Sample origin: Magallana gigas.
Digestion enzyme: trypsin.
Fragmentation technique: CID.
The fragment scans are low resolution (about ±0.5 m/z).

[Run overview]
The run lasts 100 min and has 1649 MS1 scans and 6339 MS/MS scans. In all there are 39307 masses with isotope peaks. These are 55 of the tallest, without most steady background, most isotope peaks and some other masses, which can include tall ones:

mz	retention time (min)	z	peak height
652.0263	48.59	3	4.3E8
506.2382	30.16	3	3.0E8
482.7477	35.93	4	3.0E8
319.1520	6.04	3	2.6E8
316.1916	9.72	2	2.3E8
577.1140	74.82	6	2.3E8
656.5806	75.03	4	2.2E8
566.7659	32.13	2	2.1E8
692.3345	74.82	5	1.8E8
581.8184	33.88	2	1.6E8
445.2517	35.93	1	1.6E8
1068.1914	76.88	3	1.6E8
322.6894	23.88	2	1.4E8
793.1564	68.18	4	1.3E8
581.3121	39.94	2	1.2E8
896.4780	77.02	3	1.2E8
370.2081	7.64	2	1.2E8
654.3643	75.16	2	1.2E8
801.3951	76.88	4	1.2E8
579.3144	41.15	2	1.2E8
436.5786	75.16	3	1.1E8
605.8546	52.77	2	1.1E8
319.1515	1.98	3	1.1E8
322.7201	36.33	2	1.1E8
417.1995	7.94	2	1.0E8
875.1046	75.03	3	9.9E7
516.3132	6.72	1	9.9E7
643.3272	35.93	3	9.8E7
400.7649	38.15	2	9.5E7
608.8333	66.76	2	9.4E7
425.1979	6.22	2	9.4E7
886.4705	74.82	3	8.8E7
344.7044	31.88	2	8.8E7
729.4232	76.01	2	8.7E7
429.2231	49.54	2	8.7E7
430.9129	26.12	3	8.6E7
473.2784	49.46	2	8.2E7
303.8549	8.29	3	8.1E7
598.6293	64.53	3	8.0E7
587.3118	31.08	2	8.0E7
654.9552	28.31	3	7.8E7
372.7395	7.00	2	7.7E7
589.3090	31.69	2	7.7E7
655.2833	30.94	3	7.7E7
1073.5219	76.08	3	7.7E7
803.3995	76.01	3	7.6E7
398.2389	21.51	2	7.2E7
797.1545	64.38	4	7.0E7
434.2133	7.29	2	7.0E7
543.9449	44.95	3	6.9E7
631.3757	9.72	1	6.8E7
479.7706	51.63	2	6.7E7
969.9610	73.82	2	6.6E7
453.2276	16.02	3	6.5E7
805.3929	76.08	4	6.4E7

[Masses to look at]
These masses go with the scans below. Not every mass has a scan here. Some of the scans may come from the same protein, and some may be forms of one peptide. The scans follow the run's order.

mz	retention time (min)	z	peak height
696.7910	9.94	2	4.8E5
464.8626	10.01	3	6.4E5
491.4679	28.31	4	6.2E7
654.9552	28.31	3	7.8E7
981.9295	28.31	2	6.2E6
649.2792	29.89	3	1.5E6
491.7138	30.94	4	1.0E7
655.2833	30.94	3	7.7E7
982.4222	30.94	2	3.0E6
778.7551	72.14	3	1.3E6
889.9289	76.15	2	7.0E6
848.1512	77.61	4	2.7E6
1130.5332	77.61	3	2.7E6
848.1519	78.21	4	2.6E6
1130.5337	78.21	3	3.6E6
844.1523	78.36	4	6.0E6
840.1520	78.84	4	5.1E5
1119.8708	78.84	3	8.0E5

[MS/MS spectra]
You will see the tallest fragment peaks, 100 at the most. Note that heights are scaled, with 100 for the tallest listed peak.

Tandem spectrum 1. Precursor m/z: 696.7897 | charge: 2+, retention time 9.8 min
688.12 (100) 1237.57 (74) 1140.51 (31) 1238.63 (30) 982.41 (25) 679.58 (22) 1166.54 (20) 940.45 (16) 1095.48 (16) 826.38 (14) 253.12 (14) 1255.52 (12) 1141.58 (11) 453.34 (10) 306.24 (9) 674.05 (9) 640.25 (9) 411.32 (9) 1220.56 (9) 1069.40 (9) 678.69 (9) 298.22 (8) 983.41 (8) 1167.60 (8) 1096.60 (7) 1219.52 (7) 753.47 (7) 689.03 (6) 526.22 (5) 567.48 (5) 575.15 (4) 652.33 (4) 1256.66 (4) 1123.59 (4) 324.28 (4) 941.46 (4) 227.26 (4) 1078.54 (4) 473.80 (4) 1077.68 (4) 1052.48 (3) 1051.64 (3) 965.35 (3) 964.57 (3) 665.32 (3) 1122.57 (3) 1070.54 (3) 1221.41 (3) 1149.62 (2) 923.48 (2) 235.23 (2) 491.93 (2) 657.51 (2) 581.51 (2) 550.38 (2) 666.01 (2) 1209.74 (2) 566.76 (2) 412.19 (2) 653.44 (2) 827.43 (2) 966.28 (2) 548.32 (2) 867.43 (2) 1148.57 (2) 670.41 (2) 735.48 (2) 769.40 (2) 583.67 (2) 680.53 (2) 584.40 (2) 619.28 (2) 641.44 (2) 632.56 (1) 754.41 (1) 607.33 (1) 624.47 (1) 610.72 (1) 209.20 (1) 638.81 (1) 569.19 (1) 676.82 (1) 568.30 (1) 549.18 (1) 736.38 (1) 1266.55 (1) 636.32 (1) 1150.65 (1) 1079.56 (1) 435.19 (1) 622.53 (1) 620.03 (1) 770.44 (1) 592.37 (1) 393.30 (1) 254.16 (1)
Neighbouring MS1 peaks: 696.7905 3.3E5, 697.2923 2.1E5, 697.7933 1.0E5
Plausible peptides:
1. HDAENGENDIAAH, probability 99%
From: Uncharacterized protein (A0A8W8M9W7, Magallana gigas)
Peak identities: 688.12 precursor-H2O 2+; 1237.57 b12; 1140.51 y11; 1238.63 b12 iso1; 982.41 b9; 1166.54 b11; 940.45 y9; 1095.48 b10; 826.38 y8; 253.12 b2; 1255.52 y12; 1141.58 y11 iso1; 453.34 b4; 306.24 b3-H2O; 640.25 y6; 411.32 y4; 1220.56 b12-NH3; 1069.40 y10; 298.22 y3; 983.41 b9 iso1; 1167.60 b11 iso1; 1096.60 b10 iso1; 1219.52 b12-H2O; 1256.66 y12 iso1; 1123.59 y11-NH3; 324.28 b3; 941.46 y9 iso1; 227.26 y2; 1078.54 b10-NH3; 1052.48 y10-NH3; 965.35 b9-NH3; 1122.57 y11-H2O; 1070.54 y10 iso1; 1221.41 b12-NH3 iso1; 923.48 y9-NH3; 235.23 b2-H2O; 412.19 y4 iso1; 827.43 y8 iso1; 966.28 b9-NH3 iso1; 867.43 b8; 1148.57 b11-H2O; 641.44 y6 iso1; 1079.56 b10-NH3 iso1

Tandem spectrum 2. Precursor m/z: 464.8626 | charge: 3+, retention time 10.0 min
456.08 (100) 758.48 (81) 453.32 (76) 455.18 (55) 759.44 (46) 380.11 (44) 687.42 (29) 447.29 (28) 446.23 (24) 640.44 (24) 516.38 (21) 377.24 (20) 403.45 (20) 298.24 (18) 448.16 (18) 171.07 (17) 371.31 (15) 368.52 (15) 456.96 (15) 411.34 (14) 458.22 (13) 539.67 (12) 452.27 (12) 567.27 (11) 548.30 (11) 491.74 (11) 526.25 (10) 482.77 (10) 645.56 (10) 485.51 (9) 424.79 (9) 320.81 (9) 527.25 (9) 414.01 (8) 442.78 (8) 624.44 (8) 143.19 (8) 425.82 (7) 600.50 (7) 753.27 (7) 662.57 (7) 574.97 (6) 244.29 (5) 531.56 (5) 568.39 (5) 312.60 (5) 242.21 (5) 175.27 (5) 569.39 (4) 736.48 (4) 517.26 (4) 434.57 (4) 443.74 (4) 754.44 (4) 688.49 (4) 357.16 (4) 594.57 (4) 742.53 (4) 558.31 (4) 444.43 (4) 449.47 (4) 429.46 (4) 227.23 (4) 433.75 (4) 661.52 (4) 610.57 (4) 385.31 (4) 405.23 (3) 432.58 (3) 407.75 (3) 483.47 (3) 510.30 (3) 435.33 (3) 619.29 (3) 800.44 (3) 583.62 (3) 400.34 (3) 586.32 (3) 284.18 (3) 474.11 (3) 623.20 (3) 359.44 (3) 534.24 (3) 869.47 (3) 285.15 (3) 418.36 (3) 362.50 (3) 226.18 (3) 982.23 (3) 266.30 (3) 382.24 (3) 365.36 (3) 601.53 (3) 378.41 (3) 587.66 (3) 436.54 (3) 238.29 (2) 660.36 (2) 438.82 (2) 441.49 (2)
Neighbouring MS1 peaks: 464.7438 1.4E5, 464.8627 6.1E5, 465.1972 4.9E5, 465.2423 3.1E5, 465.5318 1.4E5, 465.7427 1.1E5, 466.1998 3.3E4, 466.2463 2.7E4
The same neutral mass as scan 1, at another charge and at about the same time. Recurring here: that scan's b4, y2, y3, y4 and y6.
Plausible peptides:
1. HDAENGENDIAAH, probability 99%
From: Uncharacterized protein (A0A8W8M9W7, Magallana gigas)
Peak identities: 453.32 b4; 640.44 y6; 377.24 b7 2+; 298.24 y3; 411.34 y4; 567.27 b5; 548.30 b10 2+; 491.74 b9 2+; 526.25 y5; 482.77 b9-H2O 2+; 320.81 y6 2+; 414.01 y8 2+; 753.27 b7; 568.39 b5 iso1; 754.44 b7 iso1; 227.23 y2; 385.31 y7 2+

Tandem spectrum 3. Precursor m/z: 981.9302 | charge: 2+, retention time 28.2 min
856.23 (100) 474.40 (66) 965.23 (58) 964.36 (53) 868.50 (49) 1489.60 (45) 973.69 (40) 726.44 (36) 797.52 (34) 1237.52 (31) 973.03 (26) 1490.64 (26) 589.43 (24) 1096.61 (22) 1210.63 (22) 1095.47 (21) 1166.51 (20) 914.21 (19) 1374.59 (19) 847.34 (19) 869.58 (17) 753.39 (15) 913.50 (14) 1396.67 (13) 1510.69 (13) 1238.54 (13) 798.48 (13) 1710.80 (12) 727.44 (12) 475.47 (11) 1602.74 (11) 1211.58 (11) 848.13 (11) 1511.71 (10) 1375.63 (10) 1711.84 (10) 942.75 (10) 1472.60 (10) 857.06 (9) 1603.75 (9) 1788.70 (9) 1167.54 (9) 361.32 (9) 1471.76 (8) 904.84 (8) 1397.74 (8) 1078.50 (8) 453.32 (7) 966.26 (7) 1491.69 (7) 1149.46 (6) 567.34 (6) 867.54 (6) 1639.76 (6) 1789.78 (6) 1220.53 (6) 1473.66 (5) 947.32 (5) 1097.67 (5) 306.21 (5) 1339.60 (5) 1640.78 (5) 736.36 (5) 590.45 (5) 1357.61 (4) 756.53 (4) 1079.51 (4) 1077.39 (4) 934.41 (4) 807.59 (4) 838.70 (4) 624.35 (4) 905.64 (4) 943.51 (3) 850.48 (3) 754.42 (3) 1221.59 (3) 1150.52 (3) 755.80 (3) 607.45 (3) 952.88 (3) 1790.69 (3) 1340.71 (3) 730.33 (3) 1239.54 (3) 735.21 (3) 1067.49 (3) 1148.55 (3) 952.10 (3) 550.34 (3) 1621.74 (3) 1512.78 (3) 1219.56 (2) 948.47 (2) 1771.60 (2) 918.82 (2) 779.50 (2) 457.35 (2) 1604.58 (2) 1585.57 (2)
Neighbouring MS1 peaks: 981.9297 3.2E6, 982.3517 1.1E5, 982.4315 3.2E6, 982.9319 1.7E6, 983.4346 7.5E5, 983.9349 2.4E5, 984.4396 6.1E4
Against scan 2, the neutral mass is about 570.28 Da heavier. Recurring here: scan 2's b4, b5 and b7. Shifted by that mass: scan 2's y2 to 797.52 (y7 here), y3 to 868.50 (y8 here), y5 to 1096.61 (y10 here), y6 to 1210.63 (y11 here).
Plausible peptides:
1. HDAENGENDIAAHDIGER, probability 99%
From: Uncharacterized protein (A0A8W8M9W7, Magallana gigas)
Peak identities: 856.23 y16 2+; 474.40 y4; 964.36 b9-H2O; 868.50 y8; 1489.60 b14; 726.44 y6; 797.52 y7; 1237.52 b12; 973.03 precursor-H2O 2+; 1490.64 b14 iso1; 589.43 y5; 1096.61 y10; 1210.63 y11; 1095.47 b10; 1166.51 b11; 1374.59 b13; 869.58 y8 iso1; 753.39 b7; 913.50 y17 2+; 1396.67 y13; 1510.69 y14; 1238.54 b12 iso1; 798.48 y7 iso1; 1710.80 y16; 727.44 y6 iso1; 475.47 y4 iso1; 1602.74 b15; 1211.58 y11 iso1; 1511.71 y14 iso1; 1375.63 b13 iso1; 1711.84 y16 iso1; 1472.60 b14-NH3; 1603.75 b15 iso1; 1788.70 b17; 1167.54 b11 iso1; 361.32 y3; 1471.76 b14-H2O; 1397.74 y13 iso1; 453.32 b4; 1149.46 b11-NH3; 567.34 b5; 1639.76 y15; 1789.78 b17 iso1; 1220.53 b12-NH3; 1473.66 b14-NH3 iso1; 1097.67 y10 iso1; 306.21 b3-H2O; 1339.60 y12; 1640.78 y15 iso1; 736.36 b7-NH3; 590.45 y5 iso1; 1357.61 b13-NH3; 1077.39 b10-H2O; 624.35 b6; 754.42 b7 iso1; 1221.59 b12-NH3 iso1; 1150.52 b11-NH3 iso1; 1340.71 y12 iso1; 1067.49 a10; 1148.55 b11-H2O; 550.34 b5-NH3; 1621.74 y15-H2O; 1219.56 b12-H2O; 779.50 y7-H2O; 457.35 y4-NH3

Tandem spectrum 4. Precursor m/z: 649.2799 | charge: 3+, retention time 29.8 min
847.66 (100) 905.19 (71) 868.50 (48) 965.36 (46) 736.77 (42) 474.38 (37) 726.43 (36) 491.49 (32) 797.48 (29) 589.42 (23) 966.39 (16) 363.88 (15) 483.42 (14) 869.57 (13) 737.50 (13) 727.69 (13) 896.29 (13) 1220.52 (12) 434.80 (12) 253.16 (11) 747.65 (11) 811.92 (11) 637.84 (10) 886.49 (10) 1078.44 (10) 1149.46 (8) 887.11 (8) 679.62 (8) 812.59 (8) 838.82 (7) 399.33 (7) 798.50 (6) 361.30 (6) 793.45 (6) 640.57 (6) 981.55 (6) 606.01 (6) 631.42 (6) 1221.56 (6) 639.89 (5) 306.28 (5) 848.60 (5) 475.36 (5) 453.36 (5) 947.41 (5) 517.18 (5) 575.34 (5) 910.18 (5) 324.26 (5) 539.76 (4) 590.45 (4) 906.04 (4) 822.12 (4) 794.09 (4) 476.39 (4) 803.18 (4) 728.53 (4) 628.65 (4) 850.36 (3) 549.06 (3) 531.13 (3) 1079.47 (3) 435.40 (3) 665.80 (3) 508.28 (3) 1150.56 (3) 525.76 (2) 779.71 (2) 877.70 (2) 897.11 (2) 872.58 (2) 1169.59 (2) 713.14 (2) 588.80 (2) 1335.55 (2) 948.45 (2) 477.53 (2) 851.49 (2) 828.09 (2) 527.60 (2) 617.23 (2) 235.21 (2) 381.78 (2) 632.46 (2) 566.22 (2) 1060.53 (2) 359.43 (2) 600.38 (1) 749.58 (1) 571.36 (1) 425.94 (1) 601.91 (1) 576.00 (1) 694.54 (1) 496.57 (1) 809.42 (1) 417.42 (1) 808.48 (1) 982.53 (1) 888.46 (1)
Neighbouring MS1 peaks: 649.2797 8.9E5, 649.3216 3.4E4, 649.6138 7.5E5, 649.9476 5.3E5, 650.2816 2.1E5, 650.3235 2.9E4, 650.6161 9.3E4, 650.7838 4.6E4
Relative to scan 3, the neutral mass is about 17.03 Da lighter. Recurring here: scan 3's y3, y4, y5, y6, y7 and y8. Moved by the same mass, divided by the ion's charge: scan 3's b10 to 1078.44, b11 to 1149.46, b12 to 1220.52, y16 2+ to 847.66, y17 2+ to 905.19.
Plausible peptides:
1. HDAEN(-nh3)GENDIAAHDIGER, probability 60%
2. HDAENGEN(-nh3)DIAAHDIGER, probability 15%
From: Uncharacterized protein (A0A8W8M9W7, Magallana gigas), if the peptide is right
Peak identities for the first candidate: 847.66 y16 2+; 905.19 y17 2+; 868.50 y8; 965.36 b9; 736.77 b14 2+; 474.38 y4; 726.43 y6; 491.49 y9 2+; 797.48 y7; 589.42 y5; 966.39 b9 iso1; 363.88 y6 2+; 483.42 b9 2+; 869.57 y8 iso1; 896.29 y17-H2O 2+ or y17-NH3 2+; 1220.52 b12; 434.80 y8 2+; 253.16 b2; 747.65 y14 2+; 811.92 y15 2+; 886.49 b17 2+; 1078.44 b10; 1149.46 b11; 798.50 y7 iso1; 361.30 y3; 793.45 b15 2+; 981.55 y9; 606.01 y11 2+; 1221.56 b12 iso1; 475.36 y4 iso1; 947.41 b9-H2O; 575.34 b11 2+; 324.26 b3; 590.45 y5 iso1; 822.12 b16 2+; 850.36 b8; 549.06 y10 2+; 1079.47 b10 iso1; 1150.56 b11 iso1; 948.45 b9-H2O iso1; 851.49 b8 iso1; 982.53 y9 iso1

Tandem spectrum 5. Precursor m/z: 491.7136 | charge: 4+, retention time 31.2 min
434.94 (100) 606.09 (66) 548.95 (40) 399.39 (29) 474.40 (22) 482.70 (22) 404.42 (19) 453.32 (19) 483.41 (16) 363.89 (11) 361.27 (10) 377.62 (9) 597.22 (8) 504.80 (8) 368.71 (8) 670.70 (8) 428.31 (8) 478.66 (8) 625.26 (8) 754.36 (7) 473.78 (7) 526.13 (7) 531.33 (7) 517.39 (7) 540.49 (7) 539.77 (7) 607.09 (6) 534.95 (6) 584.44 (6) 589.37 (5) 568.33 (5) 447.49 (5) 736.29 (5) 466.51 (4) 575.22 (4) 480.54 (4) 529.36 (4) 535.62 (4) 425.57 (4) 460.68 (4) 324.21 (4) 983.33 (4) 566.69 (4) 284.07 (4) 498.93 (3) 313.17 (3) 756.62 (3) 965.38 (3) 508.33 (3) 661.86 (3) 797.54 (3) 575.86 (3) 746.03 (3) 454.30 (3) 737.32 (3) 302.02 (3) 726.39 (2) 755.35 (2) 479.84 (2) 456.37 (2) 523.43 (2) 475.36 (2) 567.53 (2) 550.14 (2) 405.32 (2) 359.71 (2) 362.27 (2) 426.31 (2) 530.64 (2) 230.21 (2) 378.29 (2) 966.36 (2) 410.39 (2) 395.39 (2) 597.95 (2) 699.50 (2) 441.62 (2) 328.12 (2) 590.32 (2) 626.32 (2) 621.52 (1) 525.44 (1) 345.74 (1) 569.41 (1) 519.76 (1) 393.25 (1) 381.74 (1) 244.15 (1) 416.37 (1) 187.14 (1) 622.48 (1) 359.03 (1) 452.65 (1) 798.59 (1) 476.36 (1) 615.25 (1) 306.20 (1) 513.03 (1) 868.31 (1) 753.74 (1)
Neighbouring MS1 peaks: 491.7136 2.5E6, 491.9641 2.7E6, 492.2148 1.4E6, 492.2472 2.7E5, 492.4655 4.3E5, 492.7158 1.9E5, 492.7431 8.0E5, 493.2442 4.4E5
Compared with scan 3, the neutral mass is about 0.98 Da heavier. The peaks in common include that scan's b4, y3, y4, y5, y6 and y7.
Plausible peptides:
1. HDAEN(deam)GENDIAAHDIGER, probability 98%
From: Uncharacterized protein (A0A8W8M9W7, Magallana gigas)
Peak identities: 434.94 b8 2+ or y8 2+; 606.09 y11 2+; 548.95 b10 2+ or y10 2+; 399.39 y7 2+; 474.40 y4; 404.42 y11 3+; 453.32 b4; 483.41 b9-H2O 2+; 363.89 y6 2+; 361.27 y3; 377.62 b7 2+; 504.80 y14 3+; 368.71 b7-H2O 2+; 670.70 y12 2+; 625.26 b6; 754.36 b7; 584.44 b11 2+; 589.37 y5; 568.33 b5; 736.29 b7-H2O; 324.21 b3; 983.33 b9; 965.38 b9-H2O; 797.54 y7; 746.03 b14 2+; 454.30 b4 iso1; 726.39 y6; 755.35 b7 iso1; 456.37 y4-H2O; 475.36 y4 iso1; 362.27 y3 iso1; 966.36 b9-H2O iso1; 590.32 y5 iso1; 626.32 b6 iso1; 569.41 b5 iso1; 798.59 y7 iso1

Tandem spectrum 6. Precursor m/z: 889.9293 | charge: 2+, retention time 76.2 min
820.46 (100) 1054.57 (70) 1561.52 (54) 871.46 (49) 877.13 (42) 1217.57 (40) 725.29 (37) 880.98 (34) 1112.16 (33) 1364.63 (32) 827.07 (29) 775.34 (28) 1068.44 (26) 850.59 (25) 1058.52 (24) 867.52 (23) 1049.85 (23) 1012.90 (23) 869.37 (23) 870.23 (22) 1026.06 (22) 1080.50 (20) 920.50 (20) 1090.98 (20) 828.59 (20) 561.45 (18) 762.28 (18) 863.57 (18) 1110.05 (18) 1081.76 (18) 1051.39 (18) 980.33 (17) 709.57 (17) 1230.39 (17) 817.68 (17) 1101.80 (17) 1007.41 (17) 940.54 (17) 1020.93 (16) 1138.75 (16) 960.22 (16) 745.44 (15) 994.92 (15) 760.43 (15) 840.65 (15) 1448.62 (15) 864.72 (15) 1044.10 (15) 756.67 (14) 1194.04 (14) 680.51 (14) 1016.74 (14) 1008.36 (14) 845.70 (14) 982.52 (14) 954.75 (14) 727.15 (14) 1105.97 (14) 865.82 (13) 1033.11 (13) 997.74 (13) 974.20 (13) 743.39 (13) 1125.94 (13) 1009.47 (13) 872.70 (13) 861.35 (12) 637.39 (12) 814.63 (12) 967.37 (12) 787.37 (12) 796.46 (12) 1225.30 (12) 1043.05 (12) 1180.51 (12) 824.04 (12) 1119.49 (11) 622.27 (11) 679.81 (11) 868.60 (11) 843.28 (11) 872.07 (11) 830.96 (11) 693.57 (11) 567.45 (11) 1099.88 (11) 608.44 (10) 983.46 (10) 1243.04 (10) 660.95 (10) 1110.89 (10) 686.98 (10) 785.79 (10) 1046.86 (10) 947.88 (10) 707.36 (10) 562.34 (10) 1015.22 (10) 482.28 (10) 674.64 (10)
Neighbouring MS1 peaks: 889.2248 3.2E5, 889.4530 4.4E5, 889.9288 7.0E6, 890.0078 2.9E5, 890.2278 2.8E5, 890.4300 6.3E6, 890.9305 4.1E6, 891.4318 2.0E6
Plausible peptides:
1. AEDVFYGLGFMM(ox)ALAK, probability 65%
2. AEDVFYGLGFM(ox)MALAK, probability 30%
From: Uncharacterized protein (A0A8W8M9W7, Magallana gigas)
Peak identities for the first candidate: 1054.57 y10; 1561.52 b14; 1217.57 y11; 725.29 b6; 880.98 precursor-H2O 2+; 1364.63 y12; 1448.62 b13; 707.36 b6-H2O

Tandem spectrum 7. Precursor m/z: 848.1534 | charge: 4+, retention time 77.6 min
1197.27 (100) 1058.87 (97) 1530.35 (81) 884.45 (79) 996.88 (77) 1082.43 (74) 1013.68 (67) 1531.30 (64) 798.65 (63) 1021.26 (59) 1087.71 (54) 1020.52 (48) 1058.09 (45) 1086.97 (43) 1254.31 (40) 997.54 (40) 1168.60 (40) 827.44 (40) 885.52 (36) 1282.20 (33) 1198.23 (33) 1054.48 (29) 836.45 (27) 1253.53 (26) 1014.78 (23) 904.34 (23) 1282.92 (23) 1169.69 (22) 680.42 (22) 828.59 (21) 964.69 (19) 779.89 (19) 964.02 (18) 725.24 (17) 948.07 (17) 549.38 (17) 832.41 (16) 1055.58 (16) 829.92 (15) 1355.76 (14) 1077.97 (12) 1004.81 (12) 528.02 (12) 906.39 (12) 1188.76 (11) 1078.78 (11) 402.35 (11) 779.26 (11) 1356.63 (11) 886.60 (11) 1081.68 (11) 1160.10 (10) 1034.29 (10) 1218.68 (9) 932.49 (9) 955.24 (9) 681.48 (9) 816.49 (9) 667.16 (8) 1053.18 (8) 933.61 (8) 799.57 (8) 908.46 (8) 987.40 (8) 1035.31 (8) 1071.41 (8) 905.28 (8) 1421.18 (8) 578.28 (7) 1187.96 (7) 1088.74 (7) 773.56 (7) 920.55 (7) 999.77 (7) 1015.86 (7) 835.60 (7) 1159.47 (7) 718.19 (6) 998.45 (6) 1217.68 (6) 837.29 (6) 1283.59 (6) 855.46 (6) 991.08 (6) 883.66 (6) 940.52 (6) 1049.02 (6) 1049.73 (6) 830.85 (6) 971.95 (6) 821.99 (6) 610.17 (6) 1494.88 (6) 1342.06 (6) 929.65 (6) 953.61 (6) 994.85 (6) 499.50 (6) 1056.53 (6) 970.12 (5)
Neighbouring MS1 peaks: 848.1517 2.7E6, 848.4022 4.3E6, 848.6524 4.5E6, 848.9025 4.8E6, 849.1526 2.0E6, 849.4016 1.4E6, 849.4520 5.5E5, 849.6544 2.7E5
Plausible peptides:
1. MDM(ox)AISALFDGDLSKAEDVFYGLGFMM(ox)ALAK, probability 50%
2. M(ox)DMAISALFDGDLSKAEDVFYGLGFMM(ox)ALAK, probability 35%
3. MDM(ox)AISALFDGDLSKAEDVFYGLGFM(ox)MALAK, probability 5%
From: Uncharacterized protein (A0A8W8M9W7, Magallana gigas)
Peak identities for the first candidate: 1197.27 b22 2+; 1530.35 b28 2+; 884.45 y8; 1013.68 b19 2+; 1086.97 b20 2+; 997.54 y9; 1168.60 b21 2+ or b11; 827.44 y7; 885.52 y8 iso1; 1282.20 b24 2+; 1054.48 y10; 1253.53 b23 2+; 680.42 y6; 828.59 y7 iso1; 964.02 b18 2+; 549.38 y5; 1055.58 y10 iso1; 1355.76 b25 2+; 1077.97 b20-H2O 2+; 528.02 y10 2+; 906.39 b17 2+; 1188.76 y22-H2O 2+ or b22-NH3 2+; 402.35 y4; 681.48 y6 iso1; 1421.18 b26 2+; 578.28 b5; 998.45 y9 iso1; 1217.68 y11; 1283.59 b12; 1494.88 b27 2+

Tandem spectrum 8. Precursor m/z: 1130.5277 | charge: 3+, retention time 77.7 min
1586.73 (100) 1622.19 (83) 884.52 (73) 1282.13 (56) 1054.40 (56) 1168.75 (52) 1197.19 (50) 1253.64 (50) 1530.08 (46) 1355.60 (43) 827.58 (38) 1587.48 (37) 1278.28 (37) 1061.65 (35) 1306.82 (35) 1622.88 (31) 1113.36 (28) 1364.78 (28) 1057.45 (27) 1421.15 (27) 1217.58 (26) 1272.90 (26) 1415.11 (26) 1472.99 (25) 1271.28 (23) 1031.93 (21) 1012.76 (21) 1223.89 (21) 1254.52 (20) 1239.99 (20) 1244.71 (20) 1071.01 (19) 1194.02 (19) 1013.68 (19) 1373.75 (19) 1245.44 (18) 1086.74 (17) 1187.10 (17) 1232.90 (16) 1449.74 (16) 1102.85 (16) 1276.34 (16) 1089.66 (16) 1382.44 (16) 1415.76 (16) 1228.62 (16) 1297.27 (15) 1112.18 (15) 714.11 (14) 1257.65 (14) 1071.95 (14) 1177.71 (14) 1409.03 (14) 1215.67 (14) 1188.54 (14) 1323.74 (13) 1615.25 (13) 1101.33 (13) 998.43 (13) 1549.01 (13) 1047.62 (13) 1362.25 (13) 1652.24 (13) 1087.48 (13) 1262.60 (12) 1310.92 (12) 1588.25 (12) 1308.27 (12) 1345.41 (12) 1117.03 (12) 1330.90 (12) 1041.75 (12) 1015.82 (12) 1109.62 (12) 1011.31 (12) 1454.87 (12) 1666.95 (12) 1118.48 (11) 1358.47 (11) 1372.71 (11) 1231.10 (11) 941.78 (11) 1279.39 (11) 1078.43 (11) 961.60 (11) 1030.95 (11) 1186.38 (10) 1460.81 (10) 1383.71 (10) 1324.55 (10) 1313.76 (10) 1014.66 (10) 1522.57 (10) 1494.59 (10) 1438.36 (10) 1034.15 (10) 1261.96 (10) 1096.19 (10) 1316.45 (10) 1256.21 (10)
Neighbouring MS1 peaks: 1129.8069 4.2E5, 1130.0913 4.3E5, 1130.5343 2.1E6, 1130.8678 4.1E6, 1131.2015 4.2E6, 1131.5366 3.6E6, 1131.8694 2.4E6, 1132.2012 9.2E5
Plausible peptides:
1. MDM(ox)AISALFDGDLSKAEDVFYGLGFMM(ox)ALAK, probability 40%
2. M(ox)DMAISALFDGDLSKAEDVFYGLGFMM(ox)ALAK, probability 25%
3. MDM(ox)AISALFDGDLSKAEDVFYGLGFM(ox)MALAK, probability 15%
4. M(ox)DMAISALFDGDLSKAEDVFYGLGFM(ox)MALAK, probability 10%
From: Uncharacterized protein (A0A8W8M9W7, Magallana gigas)
Peak identities for the first candidate: 1586.73 b29 2+; 1622.19 b30 2+; 884.52 y8; 1282.13 b24 2+; 1054.40 y19 2+ or y10; 1168.75 b21 2+ or b11; 1197.19 b22 2+; 1253.64 b23 2+; 1530.08 b28 2+; 1355.60 b25 2+; 827.58 y7; 1364.78 y12; 1421.15 b26 2+; 1217.58 y11; 1271.28 y23 2+

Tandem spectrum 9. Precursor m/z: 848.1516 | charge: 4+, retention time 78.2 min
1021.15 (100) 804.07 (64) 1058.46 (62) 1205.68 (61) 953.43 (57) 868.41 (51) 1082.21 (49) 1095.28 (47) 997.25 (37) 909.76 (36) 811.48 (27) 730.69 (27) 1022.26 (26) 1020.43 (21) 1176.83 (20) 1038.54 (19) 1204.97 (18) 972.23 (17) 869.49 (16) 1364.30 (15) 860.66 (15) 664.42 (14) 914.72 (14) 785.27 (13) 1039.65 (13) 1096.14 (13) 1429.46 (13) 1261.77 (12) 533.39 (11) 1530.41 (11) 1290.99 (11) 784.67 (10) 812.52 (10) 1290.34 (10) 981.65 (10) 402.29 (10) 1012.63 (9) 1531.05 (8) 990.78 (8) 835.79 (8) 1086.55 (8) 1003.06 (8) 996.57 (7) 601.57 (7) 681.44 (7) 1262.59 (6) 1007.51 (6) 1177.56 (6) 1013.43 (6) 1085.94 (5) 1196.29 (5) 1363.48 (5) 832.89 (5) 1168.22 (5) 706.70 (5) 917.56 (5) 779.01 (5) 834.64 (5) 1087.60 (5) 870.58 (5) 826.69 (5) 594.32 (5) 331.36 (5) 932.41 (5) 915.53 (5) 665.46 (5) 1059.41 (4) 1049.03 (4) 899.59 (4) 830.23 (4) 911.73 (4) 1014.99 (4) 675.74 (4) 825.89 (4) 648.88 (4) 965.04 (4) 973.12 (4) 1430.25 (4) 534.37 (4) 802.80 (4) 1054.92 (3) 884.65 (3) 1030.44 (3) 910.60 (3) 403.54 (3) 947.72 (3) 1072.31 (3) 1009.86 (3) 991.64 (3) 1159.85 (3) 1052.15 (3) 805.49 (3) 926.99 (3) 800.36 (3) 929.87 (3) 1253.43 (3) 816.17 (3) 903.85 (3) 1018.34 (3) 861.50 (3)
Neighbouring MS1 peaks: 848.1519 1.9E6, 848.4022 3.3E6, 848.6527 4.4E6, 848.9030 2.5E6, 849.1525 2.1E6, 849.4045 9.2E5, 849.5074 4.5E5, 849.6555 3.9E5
Plausible peptides:
1. M(ox)DM(ox)AISALFDGDLSKAEDVFYGLGFMMALAK, probability 99%
From: Uncharacterized protein (A0A8W8M9W7, Magallana gigas)
Peak identities: 1021.15 b19 2+; 868.41 y8; 1095.28 b20 2+; 811.48 y7; 1176.83 b21 2+; 1038.54 y10; 1204.97 b22 2+; 972.23 b18 2+; 869.49 y8 iso1; 664.42 y6; 914.72 b17 2+; 1039.65 y10 iso1; 1429.46 b26 2+; 1261.77 b23 2+; 533.39 y5; 1530.41 b28 2+; 812.52 y7 iso1; 1290.34 b24 2+; 981.65 y9; 402.29 y4; 1012.63 b9 or b19-H2O 2+; 681.44 b6; 594.32 b5; 331.36 y3; 665.46 y6 iso1; 534.37 y5 iso1

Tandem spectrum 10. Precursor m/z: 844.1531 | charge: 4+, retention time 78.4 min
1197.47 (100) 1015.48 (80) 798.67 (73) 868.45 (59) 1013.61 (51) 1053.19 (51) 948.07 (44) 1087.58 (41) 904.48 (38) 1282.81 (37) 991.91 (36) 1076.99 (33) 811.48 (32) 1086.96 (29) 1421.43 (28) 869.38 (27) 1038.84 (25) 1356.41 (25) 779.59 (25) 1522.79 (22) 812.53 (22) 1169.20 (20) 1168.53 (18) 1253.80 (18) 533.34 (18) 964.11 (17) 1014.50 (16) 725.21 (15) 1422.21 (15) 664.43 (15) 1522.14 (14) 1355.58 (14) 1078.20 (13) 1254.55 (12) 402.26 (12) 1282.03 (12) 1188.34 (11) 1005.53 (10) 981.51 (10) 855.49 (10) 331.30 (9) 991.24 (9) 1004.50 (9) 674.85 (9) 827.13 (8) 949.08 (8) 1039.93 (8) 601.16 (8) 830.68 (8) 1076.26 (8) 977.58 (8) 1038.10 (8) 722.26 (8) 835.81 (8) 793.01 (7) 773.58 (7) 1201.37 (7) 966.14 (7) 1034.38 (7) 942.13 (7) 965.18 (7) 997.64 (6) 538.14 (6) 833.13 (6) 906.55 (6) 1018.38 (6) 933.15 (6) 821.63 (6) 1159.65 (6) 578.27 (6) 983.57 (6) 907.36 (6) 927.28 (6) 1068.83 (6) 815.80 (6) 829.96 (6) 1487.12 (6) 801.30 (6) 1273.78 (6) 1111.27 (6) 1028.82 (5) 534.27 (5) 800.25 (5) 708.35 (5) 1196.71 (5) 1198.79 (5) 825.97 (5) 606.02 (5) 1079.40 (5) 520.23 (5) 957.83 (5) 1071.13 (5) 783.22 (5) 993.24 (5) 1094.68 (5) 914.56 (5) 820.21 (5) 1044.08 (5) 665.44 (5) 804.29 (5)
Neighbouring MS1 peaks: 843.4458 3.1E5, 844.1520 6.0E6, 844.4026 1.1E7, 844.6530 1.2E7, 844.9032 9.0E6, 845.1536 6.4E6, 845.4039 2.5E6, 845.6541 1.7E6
Relative to scan 9, this peptide measures about 15.99 Da lighter. Recurring here: that scan's y3, y4, y5, y6, y7, y8 and y9. Shifted by that mass, divided by the ion's charge: that scan's b5 to 578.27, b17 2+ to 906.55, b18 2+ to 964.11, b19 2+ to 1013.61, b20 2+ to 1086.96.
Plausible peptides:
1. MDM(ox)AISALFDGDLSKAEDVFYGLGFMMALAK, probability 50%
2. M(ox)DMAISALFDGDLSKAEDVFYGLGFMMALAK, probability 50%
From: Uncharacterized protein (A0A8W8M9W7, Magallana gigas)
Peak identities for the first candidate: 1197.47 b22 2+; 868.45 y8; 1013.61 b19 2+; 811.48 y7; 1086.96 b20 2+; 1421.43 b26 2+; 869.38 y8 iso1; 1168.53 b11; 1253.80 b23 2+; 533.34 y5; 964.11 b18 2+; 664.43 y6; 1522.14 b28 2+; 1355.58 b25 2+ or y25 2+; 402.26 y4; 1282.03 b24 2+; 981.51 y9; 331.30 y3; 1004.50 b19-H2O 2+; 674.85 y12 2+; 906.55 b17 2+; 578.27 b5; 534.27 y5 iso1; 708.35 a7; 665.44 y6 iso1

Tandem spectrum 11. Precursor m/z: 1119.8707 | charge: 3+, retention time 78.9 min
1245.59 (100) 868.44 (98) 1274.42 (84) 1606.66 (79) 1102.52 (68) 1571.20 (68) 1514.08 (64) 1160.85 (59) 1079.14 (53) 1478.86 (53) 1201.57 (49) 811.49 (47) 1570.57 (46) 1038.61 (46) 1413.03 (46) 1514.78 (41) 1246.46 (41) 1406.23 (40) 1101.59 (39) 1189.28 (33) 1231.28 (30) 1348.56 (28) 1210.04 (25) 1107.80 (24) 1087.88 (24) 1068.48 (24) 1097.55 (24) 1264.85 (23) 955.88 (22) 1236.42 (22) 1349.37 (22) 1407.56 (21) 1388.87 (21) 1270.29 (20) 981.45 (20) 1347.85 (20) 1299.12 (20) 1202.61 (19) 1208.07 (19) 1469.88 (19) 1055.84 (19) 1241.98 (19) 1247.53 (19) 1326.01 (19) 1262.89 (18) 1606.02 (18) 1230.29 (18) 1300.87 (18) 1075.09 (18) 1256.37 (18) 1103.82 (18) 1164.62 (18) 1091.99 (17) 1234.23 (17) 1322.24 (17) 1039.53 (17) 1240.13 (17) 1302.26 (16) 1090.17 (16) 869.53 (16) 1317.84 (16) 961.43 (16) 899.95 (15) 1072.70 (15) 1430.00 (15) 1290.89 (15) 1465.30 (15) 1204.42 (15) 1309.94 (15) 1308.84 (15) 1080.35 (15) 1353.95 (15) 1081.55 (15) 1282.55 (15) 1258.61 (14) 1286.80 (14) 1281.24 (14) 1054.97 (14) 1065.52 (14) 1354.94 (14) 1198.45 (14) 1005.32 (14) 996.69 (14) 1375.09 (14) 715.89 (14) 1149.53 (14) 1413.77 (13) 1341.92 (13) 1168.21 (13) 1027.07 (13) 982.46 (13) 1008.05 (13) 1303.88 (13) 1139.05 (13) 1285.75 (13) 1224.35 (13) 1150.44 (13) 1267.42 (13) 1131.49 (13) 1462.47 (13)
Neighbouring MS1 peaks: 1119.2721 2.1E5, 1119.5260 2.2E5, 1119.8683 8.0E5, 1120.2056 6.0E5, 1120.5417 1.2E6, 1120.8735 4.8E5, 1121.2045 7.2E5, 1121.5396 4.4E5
Relative to scan 9, the neutral mass is about 31.99 Da lighter. Recurring here: that scan's y7, y8, y9 and y10. Shifted by that mass, divided by the ion's charge: that scan's b18 2+ to 955.88, b20 2+ to 1079.14, b21 2+ to 1160.85, b22 2+ to 1189.28, b23 2+ to 1245.59.
Plausible peptides:
1. MDMAISALFDGDLSKAEDVFYGLGFMMALAK, probability 99%
From: Uncharacterized protein (A0A8W8M9W7, Magallana gigas)
Peak identities: 1245.59 b23 2+; 868.44 y8; 1274.42 b24 2+; 1606.66 b30 2+; 1571.20 b29 2+; 1514.08 b28 2+; 1160.85 b21 2+; 1079.14 b20 2+; 1478.86 b27 2+; 1201.57 y11; 811.49 y7; 1038.61 y10; 1413.03 b26 2+; 1189.28 b22 2+; 1348.56 y12; 955.88 b18 2+; 1349.37 y12 iso1; 981.45 y9; 1347.85 b25 2+; 1202.61 y11 iso1; 1103.82 y20 2+; 1039.53 y10 iso1; 869.53 y8 iso1; 982.46 y9 iso1; 1267.42 b12

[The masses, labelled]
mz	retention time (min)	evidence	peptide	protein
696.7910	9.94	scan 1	HDAENGENDIAAH	Uncharacterized protein (A0A8W8M9W7)
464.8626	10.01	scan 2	HDAENGENDIAAH	Uncharacterized protein (A0A8W8M9W7)
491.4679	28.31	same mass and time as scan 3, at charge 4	HDAENGENDIAAHDIGER	Uncharacterized protein (A0A8W8M9W7)
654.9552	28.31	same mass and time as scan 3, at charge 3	HDAENGENDIAAHDIGER	Uncharacterized protein (A0A8W8M9W7)
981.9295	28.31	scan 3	HDAENGENDIAAHDIGER	Uncharacterized protein (A0A8W8M9W7)
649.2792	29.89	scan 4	HDAEN(-nh3)GENDIAAHDIGER (uncertain)	Uncharacterized protein (A0A8W8M9W7), if the peptide is right
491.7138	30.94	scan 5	HDAEN(deam)GENDIAAHDIGER	Uncharacterized protein (A0A8W8M9W7)
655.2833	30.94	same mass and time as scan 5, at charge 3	HDAEN(deam)GENDIAAHDIGER	Uncharacterized protein (A0A8W8M9W7)
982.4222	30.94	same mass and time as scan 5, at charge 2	HDAEN(deam)GENDIAAHDIGER	Uncharacterized protein (A0A8W8M9W7)
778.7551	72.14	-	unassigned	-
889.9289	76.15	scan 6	AEDVFYGLGFMM(ox)ALAK (site uncertain)	Uncharacterized protein (A0A8W8M9W7)
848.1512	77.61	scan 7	MDM(ox)AISALFDGDLSKAEDVFYGLGFMM(ox)ALAK (site uncertain)	Uncharacterized protein (A0A8W8M9W7)
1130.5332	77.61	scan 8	MDM(ox)AISALFDGDLSKAEDVFYGLGFMM(ox)ALAK (site uncertain)	Uncharacterized protein (A0A8W8M9W7)
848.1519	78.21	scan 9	M(ox)DM(ox)AISALFDGDLSKAEDVFYGLGFMMALAK	Uncharacterized protein (A0A8W8M9W7)
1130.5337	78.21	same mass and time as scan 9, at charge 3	M(ox)DM(ox)AISALFDGDLSKAEDVFYGLGFMMALAK	Uncharacterized protein (A0A8W8M9W7)
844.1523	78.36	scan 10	MDM(ox)AISALFDGDLSKAEDVFYGLGFMMALAK (site uncertain)	Uncharacterized protein (A0A8W8M9W7)
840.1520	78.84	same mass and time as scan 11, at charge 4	MDMAISALFDGDLSKAEDVFYGLGFMMALAK	Uncharacterized protein (A0A8W8M9W7)
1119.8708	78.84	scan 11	MDMAISALFDGDLSKAEDVFYGLGFMMALAK	Uncharacterized protein (A0A8W8M9W7)

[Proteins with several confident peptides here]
- Scans 1, 2, 3, 5, 6, 7, 8, 9, 10 and 11: 4 peptides of Uncharacterized protein (A0A8W8M9W7, Magallana gigas). These scans cover residues 62-110 of its 388 residues. Scan 4 may belong here too.